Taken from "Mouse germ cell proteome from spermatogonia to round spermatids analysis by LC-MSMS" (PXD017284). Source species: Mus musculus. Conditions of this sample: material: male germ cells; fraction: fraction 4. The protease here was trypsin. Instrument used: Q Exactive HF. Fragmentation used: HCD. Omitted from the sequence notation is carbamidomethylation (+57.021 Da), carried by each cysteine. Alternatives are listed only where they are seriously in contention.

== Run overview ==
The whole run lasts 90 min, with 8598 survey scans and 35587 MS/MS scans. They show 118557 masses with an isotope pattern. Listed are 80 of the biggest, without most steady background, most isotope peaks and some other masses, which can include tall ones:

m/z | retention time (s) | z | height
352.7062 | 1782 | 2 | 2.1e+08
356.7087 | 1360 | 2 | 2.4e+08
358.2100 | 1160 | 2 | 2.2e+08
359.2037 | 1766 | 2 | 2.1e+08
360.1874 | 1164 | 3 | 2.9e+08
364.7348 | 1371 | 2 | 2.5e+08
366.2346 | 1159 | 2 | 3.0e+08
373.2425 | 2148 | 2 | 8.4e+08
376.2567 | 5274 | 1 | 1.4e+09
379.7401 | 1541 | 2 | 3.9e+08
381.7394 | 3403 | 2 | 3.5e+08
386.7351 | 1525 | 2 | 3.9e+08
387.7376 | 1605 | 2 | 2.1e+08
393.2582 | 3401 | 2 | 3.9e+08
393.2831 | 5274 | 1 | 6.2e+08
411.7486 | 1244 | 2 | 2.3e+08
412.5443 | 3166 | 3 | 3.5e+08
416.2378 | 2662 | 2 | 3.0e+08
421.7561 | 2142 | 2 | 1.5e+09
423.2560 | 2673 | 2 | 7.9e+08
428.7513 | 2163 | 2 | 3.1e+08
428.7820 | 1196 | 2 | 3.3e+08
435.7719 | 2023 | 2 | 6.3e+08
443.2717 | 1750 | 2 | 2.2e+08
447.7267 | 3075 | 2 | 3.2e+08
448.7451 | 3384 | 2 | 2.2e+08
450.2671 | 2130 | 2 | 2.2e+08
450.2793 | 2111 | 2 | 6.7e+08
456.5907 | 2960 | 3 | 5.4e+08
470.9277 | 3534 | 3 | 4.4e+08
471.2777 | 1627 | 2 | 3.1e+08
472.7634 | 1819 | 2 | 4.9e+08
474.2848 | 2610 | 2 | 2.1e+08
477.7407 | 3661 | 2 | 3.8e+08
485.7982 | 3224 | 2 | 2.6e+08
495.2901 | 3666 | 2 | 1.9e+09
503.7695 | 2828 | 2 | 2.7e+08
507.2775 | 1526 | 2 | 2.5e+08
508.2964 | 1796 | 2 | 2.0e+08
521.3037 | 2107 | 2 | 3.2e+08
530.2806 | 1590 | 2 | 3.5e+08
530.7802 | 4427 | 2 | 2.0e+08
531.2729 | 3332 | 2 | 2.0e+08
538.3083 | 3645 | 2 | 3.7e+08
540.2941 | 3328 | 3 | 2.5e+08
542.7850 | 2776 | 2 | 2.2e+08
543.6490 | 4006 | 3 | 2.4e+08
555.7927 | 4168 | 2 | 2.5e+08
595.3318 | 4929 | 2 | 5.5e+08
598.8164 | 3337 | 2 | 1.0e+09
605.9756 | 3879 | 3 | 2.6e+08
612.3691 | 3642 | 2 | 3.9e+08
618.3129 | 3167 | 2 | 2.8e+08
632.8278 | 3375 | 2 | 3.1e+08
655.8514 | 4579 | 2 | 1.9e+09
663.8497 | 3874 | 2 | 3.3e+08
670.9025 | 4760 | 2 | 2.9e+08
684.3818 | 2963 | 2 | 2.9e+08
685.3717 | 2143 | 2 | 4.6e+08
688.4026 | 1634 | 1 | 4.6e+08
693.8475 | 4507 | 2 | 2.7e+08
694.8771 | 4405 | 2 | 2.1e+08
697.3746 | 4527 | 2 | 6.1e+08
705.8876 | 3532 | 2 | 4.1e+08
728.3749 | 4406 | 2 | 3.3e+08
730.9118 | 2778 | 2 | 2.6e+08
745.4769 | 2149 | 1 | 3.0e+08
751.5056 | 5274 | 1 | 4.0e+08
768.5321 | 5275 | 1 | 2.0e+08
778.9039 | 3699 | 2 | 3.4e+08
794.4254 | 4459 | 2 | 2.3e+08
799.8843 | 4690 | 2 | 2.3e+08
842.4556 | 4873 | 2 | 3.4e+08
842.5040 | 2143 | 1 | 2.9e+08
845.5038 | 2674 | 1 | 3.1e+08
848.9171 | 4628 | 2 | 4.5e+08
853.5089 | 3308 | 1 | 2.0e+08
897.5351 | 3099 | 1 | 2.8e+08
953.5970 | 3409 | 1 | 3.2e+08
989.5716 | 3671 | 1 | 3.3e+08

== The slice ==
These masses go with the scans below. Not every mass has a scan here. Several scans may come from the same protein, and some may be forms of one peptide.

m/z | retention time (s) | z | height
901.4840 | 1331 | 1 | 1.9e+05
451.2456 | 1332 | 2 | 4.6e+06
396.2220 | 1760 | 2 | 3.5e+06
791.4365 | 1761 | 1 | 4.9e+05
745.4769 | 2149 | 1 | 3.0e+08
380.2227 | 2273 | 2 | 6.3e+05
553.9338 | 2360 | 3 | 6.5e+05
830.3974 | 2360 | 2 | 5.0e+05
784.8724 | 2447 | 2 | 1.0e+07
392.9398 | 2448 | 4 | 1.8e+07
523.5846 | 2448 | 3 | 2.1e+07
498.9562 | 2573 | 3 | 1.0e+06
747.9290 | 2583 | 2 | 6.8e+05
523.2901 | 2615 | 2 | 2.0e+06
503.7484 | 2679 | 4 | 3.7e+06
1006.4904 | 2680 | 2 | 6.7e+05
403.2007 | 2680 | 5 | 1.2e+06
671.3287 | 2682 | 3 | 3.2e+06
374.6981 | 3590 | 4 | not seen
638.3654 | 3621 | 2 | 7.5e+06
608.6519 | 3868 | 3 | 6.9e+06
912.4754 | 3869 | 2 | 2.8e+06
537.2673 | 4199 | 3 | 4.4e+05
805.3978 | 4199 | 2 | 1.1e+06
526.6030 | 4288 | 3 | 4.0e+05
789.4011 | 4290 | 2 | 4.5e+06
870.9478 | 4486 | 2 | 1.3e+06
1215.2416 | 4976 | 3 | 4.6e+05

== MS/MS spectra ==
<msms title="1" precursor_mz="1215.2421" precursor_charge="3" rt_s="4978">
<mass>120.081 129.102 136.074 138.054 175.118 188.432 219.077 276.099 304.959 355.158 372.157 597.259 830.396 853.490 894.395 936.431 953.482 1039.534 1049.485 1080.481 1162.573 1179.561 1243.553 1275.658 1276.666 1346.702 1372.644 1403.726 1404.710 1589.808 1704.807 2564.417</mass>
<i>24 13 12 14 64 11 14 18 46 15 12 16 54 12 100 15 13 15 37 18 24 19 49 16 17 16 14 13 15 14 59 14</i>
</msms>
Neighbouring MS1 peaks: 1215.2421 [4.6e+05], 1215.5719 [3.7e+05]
Assignment: YREDLMAGIIIAGWDPQEGGQVYSVPM[+15.9949]GGMMVR picked at isotope +1, 0.40 / YREDLMAGIIIAGWDPQEGGQVYSVPMGGM[+15.9949]MVR picked at isotope +1, 0.35 / YREDLMAGIIIAGWDPQEGGQVYSVPMGGMM[+15.9949]VR picked at isotope +1, 0.10
The peaks do not settle the modification site.
Peak assignments under the best match: 136.074 [imm. Y], 175.118 [y1], 355.158 [int PQE], 597.259 [int PQEGGQ], 830.396 [y8-CH4SO], 894.395 [y8], 936.431 [b8], 1049.485 [b9], 1080.481 [y10], 1162.573 [b10], 1179.561 [y11-CH4SO], 1243.553 [y11], 1275.658 [b11], 1276.666 [b11 13C], 1346.702 [b12], 1403.726 [b13], 1589.808 [b14], 1704.807 [b15]

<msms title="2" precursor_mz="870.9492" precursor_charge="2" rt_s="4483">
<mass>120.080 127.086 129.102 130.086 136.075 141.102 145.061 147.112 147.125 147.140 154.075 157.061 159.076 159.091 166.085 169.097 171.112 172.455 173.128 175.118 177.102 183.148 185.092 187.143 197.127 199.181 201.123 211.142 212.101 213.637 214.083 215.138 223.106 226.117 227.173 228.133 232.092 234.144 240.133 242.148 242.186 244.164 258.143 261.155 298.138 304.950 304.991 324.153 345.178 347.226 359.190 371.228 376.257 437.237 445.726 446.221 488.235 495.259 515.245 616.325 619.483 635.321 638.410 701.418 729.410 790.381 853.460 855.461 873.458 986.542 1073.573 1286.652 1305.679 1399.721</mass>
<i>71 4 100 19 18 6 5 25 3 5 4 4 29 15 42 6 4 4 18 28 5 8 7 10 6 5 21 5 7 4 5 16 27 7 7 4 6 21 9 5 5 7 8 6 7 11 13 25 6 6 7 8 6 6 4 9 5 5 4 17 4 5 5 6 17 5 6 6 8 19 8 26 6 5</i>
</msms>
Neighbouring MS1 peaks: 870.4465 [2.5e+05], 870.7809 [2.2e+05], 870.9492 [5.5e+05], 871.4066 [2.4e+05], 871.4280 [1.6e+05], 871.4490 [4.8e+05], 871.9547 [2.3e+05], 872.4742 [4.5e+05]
Assignment: KIESSALGSLSSGSLTGF, 0.99
Peak assignments: 120.080 [imm. F], 166.085 [y1], 214.083 [int SSG-H2O], 223.106 [y2], 232.092 [int SSG], 240.133 [int LGS-H2O], 242.148 [int ALG], 242.186 [b2], 258.143 [int LGS], 324.153 [y3], 359.190 [int SSAL], 371.228 [b3], 437.237 [y4], 616.325 [b6], 701.418 [a7], 729.410 [b7], 855.461 [b9-H2O], 873.458 [b9], 986.542 [b10], 1073.573 [b11], 1286.652 [b14-H2O], 1399.721 [b15-H2O]

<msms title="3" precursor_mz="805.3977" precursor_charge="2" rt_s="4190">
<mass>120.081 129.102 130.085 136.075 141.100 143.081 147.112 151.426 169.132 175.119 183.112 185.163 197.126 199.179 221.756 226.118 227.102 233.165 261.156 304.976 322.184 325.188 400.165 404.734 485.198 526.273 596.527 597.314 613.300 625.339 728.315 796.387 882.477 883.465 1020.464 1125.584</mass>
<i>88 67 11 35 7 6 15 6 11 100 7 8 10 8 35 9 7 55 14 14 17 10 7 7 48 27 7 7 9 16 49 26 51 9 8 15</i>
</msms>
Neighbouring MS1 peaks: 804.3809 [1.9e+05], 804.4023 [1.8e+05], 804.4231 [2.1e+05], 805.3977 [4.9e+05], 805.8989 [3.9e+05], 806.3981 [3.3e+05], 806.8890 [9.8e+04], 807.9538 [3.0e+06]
Assignment: FISDKDASVVGFFR plus a sodium ion in place of a proton (+21.982 Da), site not determined, 0.90
Peak assignments: 120.081 [imm. F], 175.119 [y1], 233.165 [a2], 261.156 [b2], 322.184 [y2], 485.198 [b4], 526.273 [y4], 613.300 [b5], 625.339 [y5], 728.315 [b6], 796.387 [precursor-H2O(2+)], 882.477 [y8], 1125.584 [y10]

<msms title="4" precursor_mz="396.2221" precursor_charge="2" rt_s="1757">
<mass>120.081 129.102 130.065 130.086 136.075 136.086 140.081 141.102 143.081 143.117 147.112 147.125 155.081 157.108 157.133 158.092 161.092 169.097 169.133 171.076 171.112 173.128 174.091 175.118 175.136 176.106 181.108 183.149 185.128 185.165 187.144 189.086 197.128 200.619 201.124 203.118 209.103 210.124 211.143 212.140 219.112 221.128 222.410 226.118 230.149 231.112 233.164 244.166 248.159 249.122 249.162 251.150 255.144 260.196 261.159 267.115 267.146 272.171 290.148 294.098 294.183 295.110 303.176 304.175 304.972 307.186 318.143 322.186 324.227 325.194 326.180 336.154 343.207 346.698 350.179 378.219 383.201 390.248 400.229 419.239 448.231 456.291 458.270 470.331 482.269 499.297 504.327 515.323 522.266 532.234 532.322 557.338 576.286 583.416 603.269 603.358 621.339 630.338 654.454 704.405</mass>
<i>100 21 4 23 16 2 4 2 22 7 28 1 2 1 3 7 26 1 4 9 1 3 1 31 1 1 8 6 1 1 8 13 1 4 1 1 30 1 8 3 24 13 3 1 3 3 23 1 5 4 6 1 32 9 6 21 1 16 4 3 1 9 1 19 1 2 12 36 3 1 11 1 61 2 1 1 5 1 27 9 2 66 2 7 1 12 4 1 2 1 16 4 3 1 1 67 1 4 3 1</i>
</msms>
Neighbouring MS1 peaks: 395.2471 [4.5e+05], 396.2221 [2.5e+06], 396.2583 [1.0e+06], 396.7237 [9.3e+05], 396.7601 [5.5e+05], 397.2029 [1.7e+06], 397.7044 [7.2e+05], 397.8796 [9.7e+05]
Assignment: STFIAPR, 0.99
Peak assignments: 120.081 [imm. F], 141.102 [int AP-CO], 157.108 [y1-H2O], 157.133 [int IA-CO], 158.092 [y1-NH3], 161.092 [a2], 169.097 [int AP], 171.076 [b2-H2O], 175.118 [y1], 185.128 [int IA], 189.086 [b2], 221.128 [int TF-CO], 231.112 [int TF-H2O], 233.164 [int FI-CO], 249.122 [int TF], 255.144 [y2-NH3], 261.159 [int FI], 272.171 [y2], 318.143 [b3-H2O], 325.194 [y3-H2O], 326.180 [y3-NH3], 336.154 [b3], 343.207 [y3], 456.291 [y4], 603.358 [y5], 704.405 [y6]
Probable second peptide in the scan: HAIPIIK [z=2] - 147.112 [y1], 209.103 [b2], 260.196 [y2], 322.186 [b3], 419.239 [b4], 470.331 [y4], 532.322 [b5], 583.416 [y5], 654.454 [y6]

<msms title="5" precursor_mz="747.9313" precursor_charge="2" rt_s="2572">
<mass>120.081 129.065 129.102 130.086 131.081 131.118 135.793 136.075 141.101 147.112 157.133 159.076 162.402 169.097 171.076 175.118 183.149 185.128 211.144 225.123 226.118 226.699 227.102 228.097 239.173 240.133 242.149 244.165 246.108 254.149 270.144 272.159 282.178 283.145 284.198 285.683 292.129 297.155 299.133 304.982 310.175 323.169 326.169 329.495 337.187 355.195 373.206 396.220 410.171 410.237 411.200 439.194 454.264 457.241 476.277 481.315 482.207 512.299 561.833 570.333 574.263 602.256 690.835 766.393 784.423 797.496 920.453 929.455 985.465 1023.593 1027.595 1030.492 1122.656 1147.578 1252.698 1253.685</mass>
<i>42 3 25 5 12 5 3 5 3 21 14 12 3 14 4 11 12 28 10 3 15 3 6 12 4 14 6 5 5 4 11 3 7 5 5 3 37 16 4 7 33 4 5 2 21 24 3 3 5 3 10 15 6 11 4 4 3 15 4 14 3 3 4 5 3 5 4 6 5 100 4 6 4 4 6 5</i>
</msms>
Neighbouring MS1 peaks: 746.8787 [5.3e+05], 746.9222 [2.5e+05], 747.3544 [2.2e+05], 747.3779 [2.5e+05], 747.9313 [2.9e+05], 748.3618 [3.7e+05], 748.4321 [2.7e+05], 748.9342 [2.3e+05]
Assignment: ALSTVPEVKPQGLR, 0.99
Peak assignments: 157.133 [a2], 175.118 [y1], 185.128 [b2], 244.165 [a3], 254.149 [b3-H2O], 272.159 [b3], 326.169 [int VPE], 355.195 [b4-H2O], 373.206 [b4], 396.220 [int PQGL], 454.264 [b5-H2O], 512.299 [y9(2+)], 561.833 [y10(2+)], 570.333 [y5], 797.496 [y7], 1023.593 [y9], 1122.656 [y10]

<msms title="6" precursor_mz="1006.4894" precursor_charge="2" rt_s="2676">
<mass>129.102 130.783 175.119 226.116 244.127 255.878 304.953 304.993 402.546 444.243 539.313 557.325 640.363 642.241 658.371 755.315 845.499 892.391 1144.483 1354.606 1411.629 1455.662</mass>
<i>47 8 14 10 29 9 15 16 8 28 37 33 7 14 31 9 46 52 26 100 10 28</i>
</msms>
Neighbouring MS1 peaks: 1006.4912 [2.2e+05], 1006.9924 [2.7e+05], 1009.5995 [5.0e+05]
Assignment: VTDKLTPIHDHIFCCR, 0.90
Peak assignments: 175.119 [y1], 244.127 [int DK], 444.243 [b4], 539.313 [b5-H2O], 557.325 [b5], 640.363 [b6-H2O], 642.241 [y4], 658.371 [b6], 892.391 [y6], 1144.483 [y8], 1354.606 [y10], 1455.662 [y11]

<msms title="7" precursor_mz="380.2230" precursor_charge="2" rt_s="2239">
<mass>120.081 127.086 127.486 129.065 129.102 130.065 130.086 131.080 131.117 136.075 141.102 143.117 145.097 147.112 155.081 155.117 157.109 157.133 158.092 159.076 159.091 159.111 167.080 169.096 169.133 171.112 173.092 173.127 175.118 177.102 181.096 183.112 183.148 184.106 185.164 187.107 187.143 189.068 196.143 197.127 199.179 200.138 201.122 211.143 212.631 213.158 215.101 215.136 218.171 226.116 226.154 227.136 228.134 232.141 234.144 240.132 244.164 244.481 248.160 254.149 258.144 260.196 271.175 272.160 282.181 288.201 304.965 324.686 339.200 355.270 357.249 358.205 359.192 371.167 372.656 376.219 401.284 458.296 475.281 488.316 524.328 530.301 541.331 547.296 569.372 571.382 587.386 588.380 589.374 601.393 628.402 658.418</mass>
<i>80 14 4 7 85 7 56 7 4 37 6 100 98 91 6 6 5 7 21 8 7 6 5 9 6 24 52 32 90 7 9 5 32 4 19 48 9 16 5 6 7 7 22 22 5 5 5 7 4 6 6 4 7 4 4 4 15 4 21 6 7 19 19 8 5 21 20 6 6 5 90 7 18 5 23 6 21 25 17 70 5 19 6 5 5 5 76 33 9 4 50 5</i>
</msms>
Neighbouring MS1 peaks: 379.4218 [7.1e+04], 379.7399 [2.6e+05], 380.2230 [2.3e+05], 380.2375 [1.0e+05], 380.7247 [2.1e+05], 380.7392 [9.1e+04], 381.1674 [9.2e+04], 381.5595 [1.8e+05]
Assignment: MGITPLK, 0.99
Peak assignments: 129.102 [y1-H2O], 130.086 [y1-NH3], 147.112 [y1], 189.068 [b2], 260.196 [y2], 357.249 [y3], 458.296 [y4], 571.382 [y5], 628.402 [y6]

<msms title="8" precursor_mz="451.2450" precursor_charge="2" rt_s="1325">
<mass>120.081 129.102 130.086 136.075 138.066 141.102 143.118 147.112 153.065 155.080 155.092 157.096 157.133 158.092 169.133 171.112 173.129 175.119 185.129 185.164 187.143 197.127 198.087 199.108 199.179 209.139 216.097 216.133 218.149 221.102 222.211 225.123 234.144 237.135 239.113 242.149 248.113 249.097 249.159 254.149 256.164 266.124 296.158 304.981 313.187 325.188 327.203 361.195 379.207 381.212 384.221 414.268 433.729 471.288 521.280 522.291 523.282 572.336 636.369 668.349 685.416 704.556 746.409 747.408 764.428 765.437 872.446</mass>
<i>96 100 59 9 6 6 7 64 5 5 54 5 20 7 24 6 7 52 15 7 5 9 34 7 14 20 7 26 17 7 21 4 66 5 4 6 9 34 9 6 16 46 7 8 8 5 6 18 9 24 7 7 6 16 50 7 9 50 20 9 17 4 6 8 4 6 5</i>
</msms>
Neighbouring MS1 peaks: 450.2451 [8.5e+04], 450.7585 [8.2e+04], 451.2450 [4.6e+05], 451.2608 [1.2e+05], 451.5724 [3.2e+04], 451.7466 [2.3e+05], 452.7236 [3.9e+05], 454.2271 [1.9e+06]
Assignment: HQLAAFSK, 0.99
Peak assignments: 120.081 [imm. F], 129.102 [y1-H2O], 130.086 [y1-NH3], 147.112 [y1], 157.133 [int LA-CO], 185.129 [int LA], 216.133 [y2-H2O], 234.144 [y2], 242.149 [int QL], 248.113 [b2-H2O], 249.097 [b2-NH3], 256.164 [int LAA], 266.124 [b2], 313.187 [int QLA], 361.195 [b3-H2O], 379.207 [b3], 381.212 [y3], 384.221 [int QLAA], 521.280 [b5], 523.282 [y5], 636.369 [y6], 668.349 [b6], 747.408 [y7-NH3], 764.428 [y7]

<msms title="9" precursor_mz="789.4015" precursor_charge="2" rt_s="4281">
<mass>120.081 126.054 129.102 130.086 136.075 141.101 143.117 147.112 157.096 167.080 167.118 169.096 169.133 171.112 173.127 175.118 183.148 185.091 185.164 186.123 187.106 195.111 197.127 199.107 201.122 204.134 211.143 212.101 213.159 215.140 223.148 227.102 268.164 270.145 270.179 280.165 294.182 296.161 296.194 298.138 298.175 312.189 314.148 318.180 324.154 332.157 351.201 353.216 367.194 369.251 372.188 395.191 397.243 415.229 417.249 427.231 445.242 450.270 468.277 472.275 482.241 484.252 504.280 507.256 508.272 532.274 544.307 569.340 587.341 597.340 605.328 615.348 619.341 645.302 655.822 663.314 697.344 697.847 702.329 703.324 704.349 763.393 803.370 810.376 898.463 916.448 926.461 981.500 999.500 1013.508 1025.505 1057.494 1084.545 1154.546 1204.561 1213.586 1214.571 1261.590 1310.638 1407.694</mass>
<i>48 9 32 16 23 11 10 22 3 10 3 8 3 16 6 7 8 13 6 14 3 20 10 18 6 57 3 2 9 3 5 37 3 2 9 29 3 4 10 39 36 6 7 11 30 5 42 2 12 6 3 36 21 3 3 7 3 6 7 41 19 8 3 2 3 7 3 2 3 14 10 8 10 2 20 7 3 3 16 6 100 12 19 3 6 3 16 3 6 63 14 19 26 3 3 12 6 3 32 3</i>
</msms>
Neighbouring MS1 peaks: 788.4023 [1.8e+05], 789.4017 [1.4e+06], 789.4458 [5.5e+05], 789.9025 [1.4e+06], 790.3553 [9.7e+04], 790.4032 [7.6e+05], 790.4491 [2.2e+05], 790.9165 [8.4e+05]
Assignment: VAPPEAPITGYMFGK, 0.99
Peak assignments: 120.081 [imm. F], 129.102 [y1-H2O], 130.086 [y1-NH3], 136.075 [imm. Y], 141.101 [int AP-CO], 143.117 [a2], 147.112 [y1], 167.118 [int PP-CO], 169.096 [int AP], 171.112 [b2], 183.148 [int PI-CO], 186.123 [y2-H2O], 187.106 [y2-NH3], 195.111 [int PP], 197.127 [int IT-H2O], 199.107 [int PE-CO], 204.134 [y2], 211.143 [int PI], 215.140 [int IT], 227.102 [int PE], 268.164 [b3], 294.182 [int PIT-H2O], 298.138 [int PEA], 312.189 [int PIT], 324.154 [int PPE], 351.201 [y3], 395.191 [int APPE], 482.241 [y4], 507.256 [y9(2+)], 508.272 [int PEAPI], 532.274 [int PITGY], 605.328 [int PPEAPI], 645.302 [y5], 655.822 [y12(2+)], 663.314 [int PITGYM], 702.329 [y6], 704.349 [y13(2+)], 803.370 [y7], 916.448 [y8], 1013.508 [y9], 1084.545 [y10], 1213.586 [y11], 1310.638 [y12], 1407.694 [y13]

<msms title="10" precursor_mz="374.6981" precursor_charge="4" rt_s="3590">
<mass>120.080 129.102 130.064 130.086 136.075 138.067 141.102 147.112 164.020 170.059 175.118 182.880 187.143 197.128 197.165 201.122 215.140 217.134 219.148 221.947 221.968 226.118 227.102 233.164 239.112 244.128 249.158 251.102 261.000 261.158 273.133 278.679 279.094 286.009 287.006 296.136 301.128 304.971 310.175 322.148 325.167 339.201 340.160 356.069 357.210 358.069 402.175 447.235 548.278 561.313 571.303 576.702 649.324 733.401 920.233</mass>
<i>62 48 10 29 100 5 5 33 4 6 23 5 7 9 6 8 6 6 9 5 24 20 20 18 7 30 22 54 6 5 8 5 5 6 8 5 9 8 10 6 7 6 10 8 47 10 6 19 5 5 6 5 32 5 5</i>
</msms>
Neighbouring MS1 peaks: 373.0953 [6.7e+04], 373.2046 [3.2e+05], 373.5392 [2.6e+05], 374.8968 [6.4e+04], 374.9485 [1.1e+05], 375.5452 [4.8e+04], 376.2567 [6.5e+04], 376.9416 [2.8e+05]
Assignment: KDLVDYITTHYK, 0.99
Peak assignments: 129.102 [y1-H2O], 130.086 [y1-NH3], 136.075 [imm. Y], 147.112 [y1], 187.143 [int IT-CO], 197.128 [int IT-H2O], 215.140 [int IT], 226.118 [b2-H2O], 227.102 [b2-NH3], 239.112 [int TH], 244.128 [b2], 251.102 [int DY-CO], 273.133 [int HY-CO], 279.094 [int DY], 301.128 [int HY], 310.175 [y2], 322.148 [int TTH-H2O], 325.167 [y5(2+)], 339.201 [b3-H2O], 340.160 [int TTH], 357.210 [b3], 402.175 [int THY], 447.235 [y3], 548.278 [y4], 571.303 [b5], 649.324 [y5]

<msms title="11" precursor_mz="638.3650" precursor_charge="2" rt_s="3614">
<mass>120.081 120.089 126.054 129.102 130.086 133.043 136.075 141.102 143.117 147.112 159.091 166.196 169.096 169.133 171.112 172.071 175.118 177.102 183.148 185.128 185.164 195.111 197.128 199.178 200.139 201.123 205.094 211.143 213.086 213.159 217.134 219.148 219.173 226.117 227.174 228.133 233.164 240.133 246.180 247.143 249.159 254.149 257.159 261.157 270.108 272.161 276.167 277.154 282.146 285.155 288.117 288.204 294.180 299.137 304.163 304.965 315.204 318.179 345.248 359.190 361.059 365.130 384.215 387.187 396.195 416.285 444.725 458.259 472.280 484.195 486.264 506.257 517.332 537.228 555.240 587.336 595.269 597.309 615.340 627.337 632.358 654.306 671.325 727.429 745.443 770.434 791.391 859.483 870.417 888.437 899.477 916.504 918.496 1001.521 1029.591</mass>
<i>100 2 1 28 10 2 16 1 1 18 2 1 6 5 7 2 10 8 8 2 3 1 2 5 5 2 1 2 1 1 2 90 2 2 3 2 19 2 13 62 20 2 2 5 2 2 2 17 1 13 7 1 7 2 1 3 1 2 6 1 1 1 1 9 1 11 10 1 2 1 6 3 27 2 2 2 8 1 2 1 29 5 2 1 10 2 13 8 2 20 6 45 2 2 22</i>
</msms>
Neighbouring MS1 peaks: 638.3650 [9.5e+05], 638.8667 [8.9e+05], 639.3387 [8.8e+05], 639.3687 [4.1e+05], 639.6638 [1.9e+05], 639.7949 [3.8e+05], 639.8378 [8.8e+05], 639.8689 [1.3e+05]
Assignment: VFIGNLN[+0.9840]TAVVK, 0.99
Peak assignments: 120.081 [imm. F], 129.102 [y1-H2O], 130.086 [y1-NH3], 143.117 [int IG-CO], 147.112 [y1], 171.112 [int IG], 172.071 [int GN], 200.139 [int NL-CO], 219.148 [a2], 228.133 [int NL], 233.164 [int FI-CO], 246.180 [y2], 247.143 [b2], 254.149 [int TAV-H2O], 261.157 [int FI], 270.108 [int N[+0.9840]TA-H2O], 272.161 [int TAV], 285.155 [int IGN], 288.117 [int N[+0.9840]TA], 318.179 [int FIG], 345.248 [y3], 387.187 [int N[+0.9840]TAV], 416.285 [y4], 517.332 [y5], 632.358 [y6], 727.429 [y7-H2O], 745.443 [y7], 859.483 [y8], 899.477 [y9-NH3], 916.504 [y9], 1029.591 [y10]

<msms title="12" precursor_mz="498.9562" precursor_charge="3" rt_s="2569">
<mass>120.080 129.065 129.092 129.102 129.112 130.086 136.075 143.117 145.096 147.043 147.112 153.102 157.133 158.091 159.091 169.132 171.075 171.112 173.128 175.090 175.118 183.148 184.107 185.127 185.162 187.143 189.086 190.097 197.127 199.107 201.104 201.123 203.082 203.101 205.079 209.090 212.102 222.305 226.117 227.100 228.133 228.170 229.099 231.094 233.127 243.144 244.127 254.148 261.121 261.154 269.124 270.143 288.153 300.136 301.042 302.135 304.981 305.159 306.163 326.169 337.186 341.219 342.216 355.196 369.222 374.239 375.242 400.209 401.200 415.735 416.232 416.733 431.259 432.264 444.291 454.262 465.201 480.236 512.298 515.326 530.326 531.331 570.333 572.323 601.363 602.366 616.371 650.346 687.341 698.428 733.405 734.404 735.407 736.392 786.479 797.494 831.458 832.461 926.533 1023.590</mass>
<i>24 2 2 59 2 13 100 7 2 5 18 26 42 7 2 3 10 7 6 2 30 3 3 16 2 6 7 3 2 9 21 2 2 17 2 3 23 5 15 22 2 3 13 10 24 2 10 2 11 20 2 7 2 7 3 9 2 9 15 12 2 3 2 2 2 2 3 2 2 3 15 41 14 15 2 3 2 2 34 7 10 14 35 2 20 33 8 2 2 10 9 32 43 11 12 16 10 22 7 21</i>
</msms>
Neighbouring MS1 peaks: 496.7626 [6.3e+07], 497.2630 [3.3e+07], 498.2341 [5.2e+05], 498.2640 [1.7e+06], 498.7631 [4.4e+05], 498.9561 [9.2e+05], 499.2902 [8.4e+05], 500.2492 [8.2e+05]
Same neutral mass as scan 5, in a different charge state and at about the same time. The peaks in common include scan 5's b2, y1, y5, y7, y9 and y9(2+).
Assignment: ALSTVPEVKPQGLR, 0.99
Peak assignments: 129.112 [imm. R], 157.133 [a2], 158.091 [y1-NH3], 175.118 [y1], 185.127 [b2], 254.148 [b3-H2O], 355.196 [b4-H2O], 454.262 [b5-H2O], 512.298 [y9(2+)], 570.333 [y5], 698.428 [y6], 797.494 [y7], 926.533 [y8], 1023.590 [y9]

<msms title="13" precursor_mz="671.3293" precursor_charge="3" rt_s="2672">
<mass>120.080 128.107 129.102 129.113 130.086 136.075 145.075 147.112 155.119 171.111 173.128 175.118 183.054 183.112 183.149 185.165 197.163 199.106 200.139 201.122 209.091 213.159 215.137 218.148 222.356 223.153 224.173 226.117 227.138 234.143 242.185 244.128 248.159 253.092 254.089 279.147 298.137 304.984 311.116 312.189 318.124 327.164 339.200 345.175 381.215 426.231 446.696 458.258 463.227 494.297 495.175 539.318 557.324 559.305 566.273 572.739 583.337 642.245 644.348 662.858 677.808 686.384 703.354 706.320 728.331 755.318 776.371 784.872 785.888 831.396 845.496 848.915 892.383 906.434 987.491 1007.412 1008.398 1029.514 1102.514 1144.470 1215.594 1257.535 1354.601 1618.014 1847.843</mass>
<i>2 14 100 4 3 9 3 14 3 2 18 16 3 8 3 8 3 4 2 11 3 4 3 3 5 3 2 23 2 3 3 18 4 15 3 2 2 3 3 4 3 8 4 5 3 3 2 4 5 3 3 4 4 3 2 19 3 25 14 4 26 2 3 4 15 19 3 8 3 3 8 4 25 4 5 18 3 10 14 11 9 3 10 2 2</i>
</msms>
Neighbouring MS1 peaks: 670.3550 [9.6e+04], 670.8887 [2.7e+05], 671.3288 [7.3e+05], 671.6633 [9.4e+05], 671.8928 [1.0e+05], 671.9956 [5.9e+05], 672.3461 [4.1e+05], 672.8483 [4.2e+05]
The same neutral mass as scan 6, at another charge and at about the same time. Shared peaks include scan 6's b5, y1, y4, y6, y8 and y10.
Assignment: VTDKLTPIHDHIFCCR, 0.99
Peak assignments: 120.080 [imm. F], 129.113 [imm. R], 173.128 [a2], 175.118 [y1], 183.112 [b2-H2O], 201.122 [b2], 298.137 [b3-H2O], 312.189 [int LTP], 318.124 [y2-NH3], 327.164 [int TDK-H2O], 345.175 [int TDK], 426.231 [b4-H2O], 446.696 [y6(2+)], 458.258 [int TDKL], 463.227 [int PIHD], 495.175 [y3], 539.318 [b5-H2O], 557.324 [b5], 572.739 [y8(2+)], 642.245 [y4], 677.808 [y10(2+)], 728.331 [y11(2+)], 755.318 [y5], 784.872 [y12(2+)], 848.915 [y13(2+)], 892.383 [y6], 906.434 [y14(2+)], 1007.412 [y7], 1144.470 [y8], 1257.535 [y9], 1354.601 [y10]

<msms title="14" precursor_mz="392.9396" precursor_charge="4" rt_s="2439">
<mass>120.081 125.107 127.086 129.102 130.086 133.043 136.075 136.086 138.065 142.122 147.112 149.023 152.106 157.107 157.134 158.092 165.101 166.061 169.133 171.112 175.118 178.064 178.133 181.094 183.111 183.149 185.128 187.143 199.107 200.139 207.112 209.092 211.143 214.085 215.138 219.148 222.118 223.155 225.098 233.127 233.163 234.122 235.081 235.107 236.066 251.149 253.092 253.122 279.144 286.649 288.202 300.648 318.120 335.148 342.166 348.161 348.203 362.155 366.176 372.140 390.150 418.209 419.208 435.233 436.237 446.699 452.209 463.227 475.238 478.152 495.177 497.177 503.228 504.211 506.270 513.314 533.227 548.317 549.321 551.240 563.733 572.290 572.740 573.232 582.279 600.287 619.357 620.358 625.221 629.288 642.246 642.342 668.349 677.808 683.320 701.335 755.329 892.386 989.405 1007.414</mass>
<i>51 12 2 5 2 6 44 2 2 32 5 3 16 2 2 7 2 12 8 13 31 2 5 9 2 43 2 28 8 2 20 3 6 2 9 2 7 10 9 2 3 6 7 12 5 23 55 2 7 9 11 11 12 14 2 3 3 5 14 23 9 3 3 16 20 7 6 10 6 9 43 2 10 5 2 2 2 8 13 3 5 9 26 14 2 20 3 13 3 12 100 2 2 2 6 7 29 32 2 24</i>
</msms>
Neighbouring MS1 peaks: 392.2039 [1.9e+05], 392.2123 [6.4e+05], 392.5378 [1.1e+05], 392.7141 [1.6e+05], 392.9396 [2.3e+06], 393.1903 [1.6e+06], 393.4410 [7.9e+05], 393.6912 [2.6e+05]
Compared with scan 6, this peptide measures about 443.23 Da lighter. Shared peaks include scan 6's y1, y4 and y6. Moved by the same mass: that scan's b6 to 215.138 (b2 here).
Assignment: LTPIHDHIFCCR, 0.99
Peak assignments: 120.081 [imm. F], 133.043 [imm. C(cam)], 157.107 [y1-H2O], 158.092 [y1-NH3], 175.118 [y1], 187.143 [a2], 215.138 [b2], 318.120 [y2-NH3], 335.148 [y2], 348.203 [int PIH], 366.176 [int IHD], 390.150 [int HDH], 446.699 [y6(2+)], 452.209 [y10(3+)], 463.227 [int PIHD], 478.152 [y3-NH3], 495.177 [y3], 504.211 [y7(2+)], 563.733 [y8-H2O(2+)], 572.740 [y8(2+)], 600.287 [int PIHDH], 625.221 [y4-NH3], 629.288 [y9(2+)], 642.246 [y4], 677.808 [y10(2+)], 755.329 [y5], 892.386 [y6], 989.405 [y7-H2O], 1007.414 [y7]

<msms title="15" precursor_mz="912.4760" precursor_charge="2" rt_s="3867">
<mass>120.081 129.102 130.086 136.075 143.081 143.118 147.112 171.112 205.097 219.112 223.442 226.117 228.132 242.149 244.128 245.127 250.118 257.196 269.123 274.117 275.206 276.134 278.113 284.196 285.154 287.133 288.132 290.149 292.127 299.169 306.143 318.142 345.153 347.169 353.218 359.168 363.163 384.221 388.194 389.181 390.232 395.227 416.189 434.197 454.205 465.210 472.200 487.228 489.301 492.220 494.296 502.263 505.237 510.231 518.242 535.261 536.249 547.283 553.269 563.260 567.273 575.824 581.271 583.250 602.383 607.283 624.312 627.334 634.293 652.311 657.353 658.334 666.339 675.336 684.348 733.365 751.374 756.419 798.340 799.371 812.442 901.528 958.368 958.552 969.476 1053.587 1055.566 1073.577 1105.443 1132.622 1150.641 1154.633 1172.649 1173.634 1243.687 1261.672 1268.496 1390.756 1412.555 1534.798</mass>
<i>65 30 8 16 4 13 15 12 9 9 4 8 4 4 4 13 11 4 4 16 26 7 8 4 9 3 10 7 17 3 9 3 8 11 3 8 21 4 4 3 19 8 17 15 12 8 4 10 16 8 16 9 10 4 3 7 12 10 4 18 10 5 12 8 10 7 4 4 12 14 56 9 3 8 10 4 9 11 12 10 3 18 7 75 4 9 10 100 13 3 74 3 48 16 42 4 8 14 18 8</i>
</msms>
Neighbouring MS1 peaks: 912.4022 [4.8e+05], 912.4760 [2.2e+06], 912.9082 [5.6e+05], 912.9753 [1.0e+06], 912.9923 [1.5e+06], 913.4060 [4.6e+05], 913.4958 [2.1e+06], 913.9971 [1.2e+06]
Assignment: AAFGSFAVN[+0.9840]GPTTLVDKK, 0.99
Peak assignments: 120.081 [imm. F], 129.102 [y1-H2O], 130.086 [y1-NH3], 143.081 [b2], 143.118 [int AV-CO], 147.112 [y1], 171.112 [int AV], 205.097 [int FG], 219.112 [int AF], 244.128 [int DK], 257.196 [y2-H2O], 274.117 [int FGS-H2O], 275.206 [y2], 276.134 [int AFG], 288.132 [int SFA-H2O], 290.149 [b3], 292.127 [int FGS], 306.143 [int SFA], 347.169 [b4], 363.163 [int AFGS], 390.232 [y3], 416.189 [b5-H2O], 434.197 [b5], 489.301 [y4], 563.260 [b6-H2O], 581.271 [b6], 602.383 [y5], 624.312 [a7], 627.334 [int PTTLVD], 634.293 [b7-H2O], 652.311 [b7], 733.365 [b8-H2O], 751.374 [b8], 901.528 [y8], 958.552 [y9], 1055.566 [y10-H2O], 1073.577 [y10], 1154.633 [y11-H2O], 1172.649 [y11], 1243.687 [y12], 1390.756 [y13], 1534.798 [y15]

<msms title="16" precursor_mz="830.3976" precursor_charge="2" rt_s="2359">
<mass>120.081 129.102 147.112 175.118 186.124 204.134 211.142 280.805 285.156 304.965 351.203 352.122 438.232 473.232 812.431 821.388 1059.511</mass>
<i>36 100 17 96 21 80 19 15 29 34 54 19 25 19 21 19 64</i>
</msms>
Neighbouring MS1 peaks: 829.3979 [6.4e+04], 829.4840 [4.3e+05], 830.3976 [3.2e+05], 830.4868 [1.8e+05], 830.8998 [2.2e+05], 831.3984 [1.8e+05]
Assignment: KSDAAQGATSASFSFGK, 0.90
Peak assignments: 120.081 [imm. F], 129.102 [y1-H2O], 147.112 [y1], 186.124 [y2-H2O], 204.134 [y2], 351.203 [y3], 438.232 [y4], 473.232 [b5], 821.388 [precursor-H2O(2+)], 1059.511 [y11]

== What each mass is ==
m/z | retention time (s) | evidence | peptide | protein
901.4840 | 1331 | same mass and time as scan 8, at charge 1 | HQLAAFSK | Tln2
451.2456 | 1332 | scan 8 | HQLAAFSK | Tln2
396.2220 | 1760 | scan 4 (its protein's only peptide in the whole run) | STFIAPR | Cbln1 (rests on one peptide)
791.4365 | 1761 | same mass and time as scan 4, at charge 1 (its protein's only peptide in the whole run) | STFIAPR | Cbln1 (rests on one peptide)
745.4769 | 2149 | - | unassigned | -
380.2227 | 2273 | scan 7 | MGITPLK | Gtf3c1
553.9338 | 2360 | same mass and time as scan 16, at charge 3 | KSDAAQGATSASFSFGK | Nup50
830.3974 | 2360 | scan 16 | KSDAAQGATSASFSFGK | Nup50
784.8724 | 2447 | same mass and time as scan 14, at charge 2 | LTPIHDHIFCCR | Psmb6
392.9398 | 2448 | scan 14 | LTPIHDHIFCCR | Psmb6
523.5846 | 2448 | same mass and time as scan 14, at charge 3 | LTPIHDHIFCCR | Psmb6
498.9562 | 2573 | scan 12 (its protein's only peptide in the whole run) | ALSTVPEVKPQGLR | Nktr (rests on one peptide)
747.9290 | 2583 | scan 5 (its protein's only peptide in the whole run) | ALSTVPEVKPQGLR | Nktr (rests on one peptide)
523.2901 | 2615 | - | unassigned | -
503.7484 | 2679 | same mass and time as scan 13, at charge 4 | VTDKLTPIHDHIFCCR | Psmb6
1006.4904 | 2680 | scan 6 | VTDKLTPIHDHIFCCR | Psmb6
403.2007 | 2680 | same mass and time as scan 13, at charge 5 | VTDKLTPIHDHIFCCR | Psmb6
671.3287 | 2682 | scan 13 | VTDKLTPIHDHIFCCR | Psmb6
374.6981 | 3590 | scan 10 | KDLVDYITTHYK | Pmpcb
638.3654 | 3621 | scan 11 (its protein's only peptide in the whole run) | VFIGNLN[+0.9840]TAVVK | Raly (rests on one peptide)
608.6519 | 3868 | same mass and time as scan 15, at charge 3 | AAFGSFAVN[+0.9840]GPTTLVDKK | Nup50
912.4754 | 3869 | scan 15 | AAFGSFAVN[+0.9840]GPTTLVDKK | Nup50
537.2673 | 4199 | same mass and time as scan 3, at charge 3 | FISDKDASVVGFFR with a sodium ion in place of a proton (+21.982 Da); the site is not settled | Pdia3
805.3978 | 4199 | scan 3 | FISDKDASVVGFFR and a sodium ion in place of a proton (+21.982 Da), position not fixed by the fragments | Pdia3
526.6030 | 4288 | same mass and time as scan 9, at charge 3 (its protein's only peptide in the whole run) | VAPPEAPITGYMFGK | Parp2 (rests on one peptide)
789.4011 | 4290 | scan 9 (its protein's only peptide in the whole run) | VAPPEAPITGYMFGK | Parp2 (rests on one peptide)
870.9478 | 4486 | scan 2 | KIESSALGSLSSGSLTGF | Nup50
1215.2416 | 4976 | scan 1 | YREDLMAGIIIAGWDPQEGGQVYSVPM[+15.9949]GGMMVR picked at isotope +1 (site uncertain) | Psmb6

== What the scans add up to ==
- Scans 1, 6, 13 and 14: 3 peptides of Proteasome subunit beta type-6 (Psmb6, Q60692). These scans cover residues 63-78 and 123-155 of its 238 residues.
- Scans 2, 15 and 16: 3 peptides of Nuclear pore complex protein Nup50 (Nup50, Q9JIH2). These scans cover residues 110-127 and 257-291 of its 466 residues.